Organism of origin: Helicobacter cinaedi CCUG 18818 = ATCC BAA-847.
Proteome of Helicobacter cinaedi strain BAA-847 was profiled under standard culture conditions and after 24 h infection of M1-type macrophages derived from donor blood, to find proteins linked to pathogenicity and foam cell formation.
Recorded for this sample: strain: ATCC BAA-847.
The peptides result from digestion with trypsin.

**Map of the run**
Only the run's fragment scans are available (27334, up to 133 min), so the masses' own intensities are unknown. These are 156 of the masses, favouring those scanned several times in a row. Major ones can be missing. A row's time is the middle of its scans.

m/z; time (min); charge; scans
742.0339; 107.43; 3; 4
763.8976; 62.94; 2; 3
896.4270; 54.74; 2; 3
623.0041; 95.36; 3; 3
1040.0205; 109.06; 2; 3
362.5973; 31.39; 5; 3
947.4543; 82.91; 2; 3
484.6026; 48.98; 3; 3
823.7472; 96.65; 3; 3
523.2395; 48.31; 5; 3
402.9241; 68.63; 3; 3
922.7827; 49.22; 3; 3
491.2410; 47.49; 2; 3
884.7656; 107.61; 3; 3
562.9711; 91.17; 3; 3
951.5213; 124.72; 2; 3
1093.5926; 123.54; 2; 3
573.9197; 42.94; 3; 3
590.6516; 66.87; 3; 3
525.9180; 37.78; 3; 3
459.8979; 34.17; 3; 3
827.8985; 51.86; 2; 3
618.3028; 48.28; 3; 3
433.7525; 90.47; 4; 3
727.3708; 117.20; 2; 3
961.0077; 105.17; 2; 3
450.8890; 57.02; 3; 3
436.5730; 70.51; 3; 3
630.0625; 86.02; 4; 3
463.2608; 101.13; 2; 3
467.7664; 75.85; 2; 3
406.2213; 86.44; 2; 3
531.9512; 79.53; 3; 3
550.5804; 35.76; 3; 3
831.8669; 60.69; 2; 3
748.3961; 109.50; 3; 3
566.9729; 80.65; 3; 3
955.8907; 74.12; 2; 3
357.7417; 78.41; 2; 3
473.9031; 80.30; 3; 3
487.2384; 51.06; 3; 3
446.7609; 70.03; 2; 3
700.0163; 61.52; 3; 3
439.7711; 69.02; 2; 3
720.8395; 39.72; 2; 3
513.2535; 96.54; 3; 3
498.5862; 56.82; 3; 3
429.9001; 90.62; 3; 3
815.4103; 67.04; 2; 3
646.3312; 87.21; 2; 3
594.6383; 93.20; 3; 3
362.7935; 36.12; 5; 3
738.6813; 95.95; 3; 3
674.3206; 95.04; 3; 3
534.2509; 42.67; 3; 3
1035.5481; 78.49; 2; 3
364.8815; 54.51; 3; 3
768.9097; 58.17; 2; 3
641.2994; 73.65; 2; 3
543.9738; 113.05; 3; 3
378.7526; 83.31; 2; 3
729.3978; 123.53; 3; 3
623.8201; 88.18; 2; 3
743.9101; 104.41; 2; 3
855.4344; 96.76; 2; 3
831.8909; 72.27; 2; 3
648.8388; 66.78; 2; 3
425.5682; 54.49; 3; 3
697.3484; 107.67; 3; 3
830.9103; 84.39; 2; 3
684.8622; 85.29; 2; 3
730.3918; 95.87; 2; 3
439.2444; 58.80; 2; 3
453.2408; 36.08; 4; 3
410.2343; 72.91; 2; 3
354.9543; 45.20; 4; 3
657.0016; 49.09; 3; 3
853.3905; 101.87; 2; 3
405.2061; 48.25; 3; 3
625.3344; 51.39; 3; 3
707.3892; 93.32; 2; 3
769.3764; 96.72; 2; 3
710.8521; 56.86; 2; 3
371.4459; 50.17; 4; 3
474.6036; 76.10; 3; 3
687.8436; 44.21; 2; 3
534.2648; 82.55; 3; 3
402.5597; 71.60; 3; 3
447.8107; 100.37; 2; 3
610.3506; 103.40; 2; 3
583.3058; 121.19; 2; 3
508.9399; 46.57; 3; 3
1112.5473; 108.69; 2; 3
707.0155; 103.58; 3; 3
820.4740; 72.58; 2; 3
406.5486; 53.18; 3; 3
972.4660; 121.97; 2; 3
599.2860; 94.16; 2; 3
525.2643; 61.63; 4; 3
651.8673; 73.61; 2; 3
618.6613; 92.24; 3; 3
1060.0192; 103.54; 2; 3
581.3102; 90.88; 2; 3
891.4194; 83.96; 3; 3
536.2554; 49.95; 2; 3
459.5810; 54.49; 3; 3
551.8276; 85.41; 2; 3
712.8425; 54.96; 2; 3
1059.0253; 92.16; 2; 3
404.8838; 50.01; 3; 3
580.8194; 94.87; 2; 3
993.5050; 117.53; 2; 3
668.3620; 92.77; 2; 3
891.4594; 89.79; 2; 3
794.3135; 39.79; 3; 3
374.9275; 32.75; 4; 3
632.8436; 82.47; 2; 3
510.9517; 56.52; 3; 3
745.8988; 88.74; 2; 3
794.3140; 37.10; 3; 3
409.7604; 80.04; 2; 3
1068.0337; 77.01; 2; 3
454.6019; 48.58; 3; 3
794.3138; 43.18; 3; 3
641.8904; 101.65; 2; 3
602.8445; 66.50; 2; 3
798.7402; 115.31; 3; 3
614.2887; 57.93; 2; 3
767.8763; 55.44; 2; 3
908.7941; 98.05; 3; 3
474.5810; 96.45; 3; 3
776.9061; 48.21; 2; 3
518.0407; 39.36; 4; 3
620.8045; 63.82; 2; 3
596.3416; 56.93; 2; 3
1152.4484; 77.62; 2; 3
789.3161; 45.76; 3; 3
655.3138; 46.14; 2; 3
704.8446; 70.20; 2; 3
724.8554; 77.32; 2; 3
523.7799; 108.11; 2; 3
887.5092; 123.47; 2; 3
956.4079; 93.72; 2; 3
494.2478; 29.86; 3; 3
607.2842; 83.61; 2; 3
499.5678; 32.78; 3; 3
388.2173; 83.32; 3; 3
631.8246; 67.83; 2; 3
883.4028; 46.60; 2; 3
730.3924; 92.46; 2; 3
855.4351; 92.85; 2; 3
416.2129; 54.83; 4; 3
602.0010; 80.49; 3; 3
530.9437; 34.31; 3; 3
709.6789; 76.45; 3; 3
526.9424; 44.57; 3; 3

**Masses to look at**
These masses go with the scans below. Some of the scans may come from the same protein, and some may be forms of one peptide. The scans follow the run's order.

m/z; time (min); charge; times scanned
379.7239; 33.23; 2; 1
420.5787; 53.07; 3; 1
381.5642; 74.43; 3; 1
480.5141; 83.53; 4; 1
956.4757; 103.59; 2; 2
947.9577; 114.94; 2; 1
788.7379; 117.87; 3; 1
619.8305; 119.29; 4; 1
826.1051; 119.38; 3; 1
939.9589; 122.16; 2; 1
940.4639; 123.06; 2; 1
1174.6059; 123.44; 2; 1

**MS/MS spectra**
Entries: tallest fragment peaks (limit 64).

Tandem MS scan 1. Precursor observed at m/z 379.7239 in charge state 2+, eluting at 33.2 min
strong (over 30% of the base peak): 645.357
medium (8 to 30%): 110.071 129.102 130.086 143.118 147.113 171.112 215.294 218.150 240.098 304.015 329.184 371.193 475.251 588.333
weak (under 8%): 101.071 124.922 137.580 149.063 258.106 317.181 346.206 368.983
Fragment ions: {"101.07": "immonium Q", "129.10": "y1-H2O", "130.09": "y1-NH3", "143.12": "a2", "147.11": "y1", "171.11": "b2", "218.15": "y2", "240.10": "EQ-H2O internal", "258.11": "EQ internal", "329.18": "y3-NH3", "346.21": "y3", "371.19": "IEQ internal", "475.25": "y4", "588.33": "y5", "645.36": "y6"}
Peptide call: IGIEQAK (confident, 99%)

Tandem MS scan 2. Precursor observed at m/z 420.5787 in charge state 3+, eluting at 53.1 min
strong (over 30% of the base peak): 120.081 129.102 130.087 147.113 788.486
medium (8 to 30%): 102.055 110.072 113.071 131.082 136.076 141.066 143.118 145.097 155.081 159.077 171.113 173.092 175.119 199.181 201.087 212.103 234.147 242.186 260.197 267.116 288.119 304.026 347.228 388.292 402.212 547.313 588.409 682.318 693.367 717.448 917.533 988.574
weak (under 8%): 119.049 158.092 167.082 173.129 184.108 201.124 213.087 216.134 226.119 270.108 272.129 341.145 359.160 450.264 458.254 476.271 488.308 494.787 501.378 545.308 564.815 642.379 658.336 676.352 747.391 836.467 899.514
Fragment ions: {"102.06": "immonium E", "129.10": "y1-H2O", "130.09": "y1-NH3", "143.12": "a2", "147.11": "y1", "171.11": "b2", "242.19": "y2-H2O", "260.20": "y2", "270.11": "AES-H2O internal", "288.12": "AES internal", "388.29": "y3", "450.26": "y8-H2O(2+)", "494.79": "y9(2+)", "501.38": "y4", "545.31": "y10(2+)", "564.82": "y11-H2O(2+)", "588.41": "y5", "717.45": "y6", "788.49": "y7", "899.51": "y8-H2O", "917.53": "y8", "988.57": "y9"}
Peptide call: IGTAEAESLKLK (confident, 99%)

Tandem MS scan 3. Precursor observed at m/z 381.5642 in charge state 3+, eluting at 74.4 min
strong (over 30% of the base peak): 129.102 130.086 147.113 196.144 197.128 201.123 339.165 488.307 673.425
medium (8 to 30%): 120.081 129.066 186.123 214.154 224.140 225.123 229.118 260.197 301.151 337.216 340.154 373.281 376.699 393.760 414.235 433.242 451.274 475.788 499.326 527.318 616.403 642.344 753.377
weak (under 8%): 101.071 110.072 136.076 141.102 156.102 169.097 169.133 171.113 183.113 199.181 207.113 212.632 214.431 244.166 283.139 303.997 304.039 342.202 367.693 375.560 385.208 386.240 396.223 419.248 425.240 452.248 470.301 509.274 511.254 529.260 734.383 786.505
Fragment ions: {"101.07": "a1", "129.10": "y1-H2O", "130.09": "y1-NH3", "147.11": "y1", "171.11": "IG internal", "186.12": "GK internal", "201.12": "ID-CO internal", "214.15": "a2", "224.14": "b2-H2O", "225.12": "b2-NH3", "229.12": "ID internal", "260.20": "y2", "301.15": "GKD internal", "337.22": "y6(2+)", "339.17": "b3-H2O", "340.15": "b3-NH3", "342.20": "IDI internal", "373.28": "y3", "375.56": "precursor-H2O(3+)", "376.70": "b7-H2O(2+)", "393.76": "y7(2+)", "414.24": "DIGK internal", "433.24": "b8-H2O(2+)", "451.27": "y8(2+)", "452.25": "b4-H2O", "470.30": "y4-H2O", "488.31": "y4", "509.27": "b5-H2O", "616.40": "y5", "673.43": "y6", "753.38": "b7-NH3", "786.51": "y7"}
Peptide call: QIDIGKDLLK (confident, 99%)

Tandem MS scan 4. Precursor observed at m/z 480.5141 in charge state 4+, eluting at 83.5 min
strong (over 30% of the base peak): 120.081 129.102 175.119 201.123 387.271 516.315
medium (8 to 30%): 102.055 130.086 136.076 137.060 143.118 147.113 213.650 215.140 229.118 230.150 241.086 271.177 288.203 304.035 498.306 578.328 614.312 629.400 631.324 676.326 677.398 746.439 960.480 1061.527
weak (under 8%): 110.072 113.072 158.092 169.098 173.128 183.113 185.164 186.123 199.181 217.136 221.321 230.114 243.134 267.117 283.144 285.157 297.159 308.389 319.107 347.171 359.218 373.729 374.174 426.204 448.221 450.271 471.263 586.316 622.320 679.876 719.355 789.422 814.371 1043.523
Fragment ions: no ion series assigned
Peptide call: not identified

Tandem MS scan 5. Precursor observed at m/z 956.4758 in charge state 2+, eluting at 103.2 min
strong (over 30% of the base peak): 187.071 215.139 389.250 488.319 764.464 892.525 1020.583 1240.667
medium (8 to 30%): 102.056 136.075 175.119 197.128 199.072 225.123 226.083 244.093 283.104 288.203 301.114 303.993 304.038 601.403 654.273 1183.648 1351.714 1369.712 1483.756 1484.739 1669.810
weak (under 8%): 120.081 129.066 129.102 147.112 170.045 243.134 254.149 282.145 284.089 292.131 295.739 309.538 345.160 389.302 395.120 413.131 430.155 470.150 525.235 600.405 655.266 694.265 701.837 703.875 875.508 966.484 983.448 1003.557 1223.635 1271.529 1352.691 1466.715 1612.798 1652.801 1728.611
Fragment ions: {"102.06": "a1", "136.08": "immonium Y", "175.12": "y1", "187.07": "GE internal", "215.14": "a2", "225.12": "b2-H2O", "226.08": "EN-H2O internal", "243.13": "b2", "244.09": "EN internal", "282.15": "b3-H2O", "283.10": "GEN-H2O internal", "288.20": "y2", "292.13": "YQ internal", "301.11": "GEN internal", "389.25": "y3", "430.16": "GENE internal", "488.32": "y4", "525.24": "b5-H2O", "601.40": "y5", "654.27": "b6-H2O", "764.46": "y6", "892.53": "y7", "1003.56": "y8-NH3", "1020.58": "y8", "1183.65": "y9", "1223.64": "y10-NH3", "1240.67": "y10", "1352.69": "y11-NH3", "1369.71": "y11", "1466.72": "y12-NH3", "1483.76": "y12", "1612.80": "y13", "1652.80": "y14-NH3", "1669.81": "y14"}
Peptide call: EIGENEGYQQYLVTIR (confident, 99%)

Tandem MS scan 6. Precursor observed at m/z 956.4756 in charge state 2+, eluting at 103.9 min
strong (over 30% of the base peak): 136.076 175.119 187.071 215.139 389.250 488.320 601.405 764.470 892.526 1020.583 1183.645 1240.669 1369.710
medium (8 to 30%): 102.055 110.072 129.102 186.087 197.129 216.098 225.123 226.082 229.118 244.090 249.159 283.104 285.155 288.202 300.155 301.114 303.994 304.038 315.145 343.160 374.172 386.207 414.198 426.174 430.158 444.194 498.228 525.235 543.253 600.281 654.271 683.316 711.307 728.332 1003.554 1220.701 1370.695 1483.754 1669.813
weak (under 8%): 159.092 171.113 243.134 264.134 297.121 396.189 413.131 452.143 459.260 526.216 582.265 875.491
Same precursor as scan 5. Recurring here: that scan's y6, y7, y8, y9, y10, y11, y12 and y14.
Fragment ions: {"102.06": "a1", "136.08": "immonium Y", "171.11": "IG internal", "175.12": "y1", "187.07": "GE internal", "215.14": "a2", "216.10": "EN-CO internal", "225.12": "b2-H2O", "226.08": "EN-H2O internal", "243.13": "b2", "244.09": "EN internal", "283.10": "GEN-H2O internal", "288.20": "y2", "300.16": "b3", "301.11": "GEN internal", "389.25": "y3", "414.20": "IGEN internal", "430.16": "GENE internal", "488.32": "y4", "525.24": "b5-H2O", "526.22": "b5-NH3", "601.41": "y5", "654.27": "b6-H2O", "764.47": "y6", "875.49": "y7-NH3", "892.53": "y7", "1003.55": "y8-NH3", "1020.58": "y8", "1183.65": "y9", "1240.67": "y10", "1369.71": "y11", "1483.75": "y12", "1669.81": "y14"}
Peptide call: EIGENEGYQQYLVTIR (confident, 99%)

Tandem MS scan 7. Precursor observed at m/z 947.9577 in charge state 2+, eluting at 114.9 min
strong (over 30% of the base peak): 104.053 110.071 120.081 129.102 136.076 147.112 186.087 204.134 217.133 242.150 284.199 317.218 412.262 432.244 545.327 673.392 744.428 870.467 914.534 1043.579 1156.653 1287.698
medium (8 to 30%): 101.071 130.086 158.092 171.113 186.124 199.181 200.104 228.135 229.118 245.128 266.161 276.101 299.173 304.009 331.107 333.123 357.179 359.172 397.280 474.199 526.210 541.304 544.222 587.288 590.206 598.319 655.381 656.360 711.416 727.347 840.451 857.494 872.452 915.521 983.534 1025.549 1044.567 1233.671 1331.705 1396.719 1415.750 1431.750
Fragment ions: {"101.07": "immonium Q", "104.05": "immonium M", "129.10": "y1-H2O", "130.09": "y1-NH3", "147.11": "y1", "171.11": "GL internal", "186.12": "y2-H2O", "200.10": "AQ internal", "204.13": "y2", "229.12": "ID internal", "242.15": "QI internal", "276.10": "GMS internal", "317.22": "y3", "333.12": "b4", "357.18": "QID internal", "432.24": "y4", "544.22": "b7-CH4SO", "545.33": "y5", "590.21": "b7-H2O", "655.38": "y6-H2O", "656.36": "y6-NH3", "673.39": "y6", "744.43": "y7", "857.49": "y8", "914.53": "y9", "1025.55": "y10-H2O", "1043.58": "y10", "1156.65": "y11", "1287.70": "y12", "1415.75": "y14"}
Peptide call: GGMSM(ox)GAMLEGLAQIDIGK (leaning, 65%) / GGM(ox)SMGAMLEGLAQIDIGK (doubtful, 30%)
The peaks do not settle the modification site.

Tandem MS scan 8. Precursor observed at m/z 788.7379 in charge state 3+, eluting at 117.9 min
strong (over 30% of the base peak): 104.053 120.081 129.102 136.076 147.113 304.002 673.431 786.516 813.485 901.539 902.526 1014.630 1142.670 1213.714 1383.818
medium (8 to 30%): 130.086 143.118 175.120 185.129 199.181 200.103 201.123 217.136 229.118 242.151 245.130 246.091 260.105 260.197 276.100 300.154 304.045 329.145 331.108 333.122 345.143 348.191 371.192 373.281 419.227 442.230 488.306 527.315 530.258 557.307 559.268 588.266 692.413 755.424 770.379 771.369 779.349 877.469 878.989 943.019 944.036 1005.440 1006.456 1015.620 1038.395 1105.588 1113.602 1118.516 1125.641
Relative to scan 3, this peptide measures about 1221.52 Da heavier. Shared peaks include scan 3's y1, y2, y3, y4, y6 and y7.
Fragment ions: {"104.05": "immonium M", "129.10": "y1-H2O", "130.09": "y1-NH3", "147.11": "y1", "185.13": "LA internal", "200.10": "AQ internal", "201.12": "ID-CO internal", "217.14": "ML-CO internal", "229.12": "ID internal", "242.15": "QI internal", "245.13": "ML internal", "246.09": "b3", "260.11": "GAM internal", "260.20": "y2", "276.10": "GMS internal", "300.15": "LEG internal", "333.12": "b4", "371.19": "EGLA internal", "373.28": "y3", "488.31": "y4", "673.43": "y6", "692.41": "y13(2+)", "786.52": "y7", "813.49": "y15(2+)", "878.99": "y16(2+)", "901.54": "y8", "943.02": "y18(2+)", "1014.63": "y9", "1038.40": "b11", "1125.64": "y10-NH3", "1142.67": "y10", "1213.71": "y11", "1383.82": "y13"}
Peptide call: GGMSM(ox)GAMLEGLAQIDIGKDLLK (fairly confident, 90%) / GGM(ox)SMGAMLEGLAQIDIGKDLLK (doubtful, 5%)
The peaks do not settle the modification site.

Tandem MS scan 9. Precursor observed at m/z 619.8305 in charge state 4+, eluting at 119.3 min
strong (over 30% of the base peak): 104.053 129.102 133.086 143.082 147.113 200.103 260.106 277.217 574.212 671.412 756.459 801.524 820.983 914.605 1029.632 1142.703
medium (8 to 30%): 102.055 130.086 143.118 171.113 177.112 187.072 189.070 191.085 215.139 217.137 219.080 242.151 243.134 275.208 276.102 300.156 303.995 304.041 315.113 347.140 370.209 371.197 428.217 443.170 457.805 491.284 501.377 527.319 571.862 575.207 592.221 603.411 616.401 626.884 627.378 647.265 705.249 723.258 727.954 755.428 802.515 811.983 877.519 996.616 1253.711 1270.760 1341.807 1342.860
Fragment ions: {"102.06": "immonium E", "104.05": "immonium M", "129.10": "y1-H2O", "130.09": "y1-NH3", "143.12": "GL-CO internal", "147.11": "y1", "171.11": "GL internal", "187.07": "EG internal", "189.07": "GM internal", "191.09": "MS-CO internal", "200.10": "AQ internal", "215.14": "LE-CO internal", "219.08": "MS internal", "242.15": "QI internal", "243.13": "LE internal", "260.11": "MGA internal", "275.21": "y2", "276.10": "GMS internal", "300.16": "LEG internal", "315.11": "b4-H2O", "347.14": "SMGA internal", "370.21": "GLAQ internal", "428.22": "AQID internal", "457.81": "y8(2+)", "501.38": "y4", "571.86": "y10(2+)", "574.21": "b7-H2O", "592.22": "b7", "616.40": "y5", "626.88": "y11-H2O(2+)", "627.38": "y11-NH3(2+)", "671.41": "y12(2+)", "705.25": "b8-H2O", "723.26": "b8", "727.95": "y13(2+)", "756.46": "y14(2+)", "801.52": "y7", "811.98": "y15-H2O(2+)", "820.98": "y15(2+)", "877.52": "y16(2+)", "914.61": "y8", "1029.63": "y9", "1142.70": "y10", "1270.76": "y11", "1341.81": "y12"}
Peptide call: GGMSMGAMLEGLAQIDIGKDLLKK (confident, 99%)

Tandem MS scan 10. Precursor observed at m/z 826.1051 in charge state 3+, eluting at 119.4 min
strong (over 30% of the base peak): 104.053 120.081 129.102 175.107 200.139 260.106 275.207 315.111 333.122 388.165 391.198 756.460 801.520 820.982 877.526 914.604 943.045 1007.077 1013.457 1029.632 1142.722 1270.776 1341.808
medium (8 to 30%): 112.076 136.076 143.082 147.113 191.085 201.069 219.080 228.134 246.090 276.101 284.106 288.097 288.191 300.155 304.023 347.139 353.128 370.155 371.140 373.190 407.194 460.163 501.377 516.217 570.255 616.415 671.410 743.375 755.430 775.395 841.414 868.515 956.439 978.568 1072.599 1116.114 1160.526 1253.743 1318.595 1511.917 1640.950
The same neutral mass as scan 9, at another charge and at about the same time. The peaks in common include scan 9's y9, y10, y11, y12, y12(2+), y14(2+), y15(2+) and y16(2+).
Fragment ions: {"104.05": "immonium M", "129.10": "y1-H2O", "147.11": "y1", "191.09": "MS-CO internal", "201.07": "MS-H2O internal", "219.08": "MS internal", "246.09": "b3", "260.11": "MGA internal", "275.21": "y2", "276.10": "GMS internal", "300.16": "LEG internal", "315.11": "b4-H2O", "333.12": "b4", "347.14": "SMGA internal", "373.19": "GAML internal", "501.38": "y4", "671.41": "y12(2+)", "756.46": "y14(2+)", "801.52": "y7", "820.98": "y15(2+)", "868.52": "y16-H2O(2+)", "877.53": "y16(2+)", "914.60": "y8", "943.05": "y17(2+)", "978.57": "y18(2+)", "1007.08": "y19(2+)", "1029.63": "y9", "1072.60": "y20(2+)", "1116.11": "y21(2+)", "1142.72": "y10", "1253.74": "y11-NH3", "1270.78": "y11", "1341.81": "y12", "1511.92": "y14", "1640.95": "y15"}
Peptide call: GGMSMGAMLEGLAQIDIGKDLLKK (confident, 99%)
Likely interfering peptide: NLYLAAESEAVSAFGDGTIYMEK (3+, m/z 827.06): b2 228.13, b3 391.20, y3 407.19, b7 775.40, y7 841.41, y8 956.44, y9 1013.46, y10 1160.53, y12 1318.60

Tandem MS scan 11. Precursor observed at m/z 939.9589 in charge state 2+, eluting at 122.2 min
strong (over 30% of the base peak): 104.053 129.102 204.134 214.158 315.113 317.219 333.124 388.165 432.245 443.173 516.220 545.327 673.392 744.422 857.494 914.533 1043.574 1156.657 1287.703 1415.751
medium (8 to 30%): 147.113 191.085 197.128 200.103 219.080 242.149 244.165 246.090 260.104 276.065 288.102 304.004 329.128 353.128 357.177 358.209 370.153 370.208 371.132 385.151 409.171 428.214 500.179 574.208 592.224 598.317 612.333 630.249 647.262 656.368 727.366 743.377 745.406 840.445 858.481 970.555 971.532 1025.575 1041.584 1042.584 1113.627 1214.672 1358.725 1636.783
Compared with scan 9, this peptide measures about 597.39 Da lighter. Recurring here: scan 9's b7 and y1. Moved by the same mass: scan 9's y7 to 204.13 (y2 here), y8 to 317.22 (y3 here), y9 to 432.25 (y4 here), y10 to 545.33 (y5 here), y12 to 744.42 (y7 here).
Fragment ions: {"104.05": "immonium M", "129.10": "y1-H2O", "147.11": "y1", "191.09": "MS-CO internal", "200.10": "AQ internal", "204.13": "y2", "219.08": "MS internal", "242.15": "QI internal", "246.09": "b3", "260.10": "MGA internal", "315.11": "b4-H2O", "317.22": "y3", "333.12": "b4", "357.18": "QID internal", "370.21": "GLAQ internal", "428.21": "AQID internal", "432.25": "y4", "545.33": "y5", "574.21": "b7-H2O", "592.22": "b7", "656.37": "y6-NH3", "673.39": "y6", "744.42": "y7", "857.49": "y8", "914.53": "y9", "1025.58": "y10-H2O", "1043.57": "y10", "1156.66": "y11", "1287.70": "y12", "1358.73": "y13", "1415.75": "y14"}
Peptide call: GGMSMGAMLEGLAQIDIGK (confident, 99%)

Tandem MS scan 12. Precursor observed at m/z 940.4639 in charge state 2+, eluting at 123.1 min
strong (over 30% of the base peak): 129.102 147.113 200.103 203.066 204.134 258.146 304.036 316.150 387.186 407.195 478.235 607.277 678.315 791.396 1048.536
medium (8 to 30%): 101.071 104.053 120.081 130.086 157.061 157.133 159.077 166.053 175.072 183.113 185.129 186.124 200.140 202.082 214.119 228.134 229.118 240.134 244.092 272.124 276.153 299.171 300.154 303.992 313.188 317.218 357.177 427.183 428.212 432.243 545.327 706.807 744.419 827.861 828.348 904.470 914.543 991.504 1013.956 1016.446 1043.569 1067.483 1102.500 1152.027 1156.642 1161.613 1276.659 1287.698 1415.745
Fragment ions: {"101.07": "immonium Q", "104.05": "immonium M", "129.10": "y1-H2O", "130.09": "y1-NH3", "147.11": "y1", "186.12": "y2-H2O", "204.13": "y2", "300.15": "LEG internal", "313.19": "LAQ internal", "317.22": "y3", "357.18": "QID internal", "428.21": "AQID internal", "432.24": "y4", "545.33": "y5", "744.42": "y7", "914.54": "y9", "1043.57": "y10", "1156.64": "y11", "1287.70": "y12", "1415.75": "y14"}
Peptide call: GGMSMGAMLEGLAQIDIGK at M+1 (confident, 99%)

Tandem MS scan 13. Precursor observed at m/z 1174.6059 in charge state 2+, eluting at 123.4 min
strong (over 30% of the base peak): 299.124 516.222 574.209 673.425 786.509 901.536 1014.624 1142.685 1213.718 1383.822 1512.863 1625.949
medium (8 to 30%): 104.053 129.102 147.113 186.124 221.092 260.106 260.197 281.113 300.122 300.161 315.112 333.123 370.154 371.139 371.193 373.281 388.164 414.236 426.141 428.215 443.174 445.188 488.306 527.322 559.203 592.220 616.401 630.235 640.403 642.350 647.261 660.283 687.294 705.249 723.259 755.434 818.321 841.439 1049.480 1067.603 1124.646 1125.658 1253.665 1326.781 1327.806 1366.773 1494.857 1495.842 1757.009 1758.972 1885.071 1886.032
Relative to scan 8, this peptide measures about 15.99 Da lighter. Recurring here: scan 8's y4, y6, y7, y8, y9, y10, y11 and y13.
Fragment ions: {"104.05": "immonium M", "129.10": "y1-H2O", "147.11": "y1", "186.12": "GK internal", "260.11": "MGA internal", "260.20": "y2", "315.11": "b4-H2O", "333.12": "b4", "371.19": "EGLA internal", "373.28": "y3", "414.24": "DIGK internal", "428.22": "AQID internal", "488.31": "y4", "574.21": "b7-H2O", "592.22": "b7", "616.40": "y5", "673.43": "y6", "705.25": "b8-H2O", "723.26": "b8", "786.51": "y7", "901.54": "y8", "1014.62": "y9", "1125.66": "y10-NH3", "1142.69": "y10", "1213.72": "y11", "1383.82": "y13", "1494.86": "y14-H2O", "1495.84": "y14-NH3", "1512.86": "y14", "1625.95": "y15"}
Peptide call: GGMSMGAMLEGLAQIDIGKDLLK (confident, 99%)

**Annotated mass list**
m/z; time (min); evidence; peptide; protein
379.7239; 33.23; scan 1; IGIEQAK; SPFH/Band 7/PHB domain protein (A0ABN0B825)
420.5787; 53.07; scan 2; IGTAEAESLKLK; SPFH/Band 7/PHB domain protein (A0ABN0B825)
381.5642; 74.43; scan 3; QIDIGKDLLK; SPFH/Band 7/PHB domain protein (A0ABN0B825)
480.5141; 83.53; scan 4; unknown; -
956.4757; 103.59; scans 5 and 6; EIGENEGYQQYLVTIR; SPFH/Band 7/PHB domain protein (A0ABN0B825)
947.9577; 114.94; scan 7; GGMSM(ox)GAMLEGLAQIDIGK (site uncertain); SPFH/Band 7/PHB domain protein (A0ABN0B825)
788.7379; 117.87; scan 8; GGMSM(ox)GAMLEGLAQIDIGKDLLK (site uncertain); SPFH/Band 7/PHB domain protein (A0ABN0B825)
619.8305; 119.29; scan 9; GGMSMGAMLEGLAQIDIGKDLLKK; SPFH/Band 7/PHB domain protein (A0ABN0B825)
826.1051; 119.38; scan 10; GGMSMGAMLEGLAQIDIGKDLLKK; SPFH/Band 7/PHB domain protein (A0ABN0B825)
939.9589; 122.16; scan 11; GGMSMGAMLEGLAQIDIGK; SPFH/Band 7/PHB domain protein (A0ABN0B825)
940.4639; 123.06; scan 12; GGMSMGAMLEGLAQIDIGK at M+1; SPFH/Band 7/PHB domain protein (A0ABN0B825)
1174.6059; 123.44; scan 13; GGMSMGAMLEGLAQIDIGKDLLK; SPFH/Band 7/PHB domain protein (A0ABN0B825)

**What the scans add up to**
- Scans 1, 2, 3, 5, 6, 7, 8, 9, 10, 11, 12 and 13: 7 peptides of SPFH/Band 7/PHB domain protein (HCCG_00097, A0ABN0B825). These scans cover residues 343-354, 368-383, 391-397 and 428-451 of its 466 residues.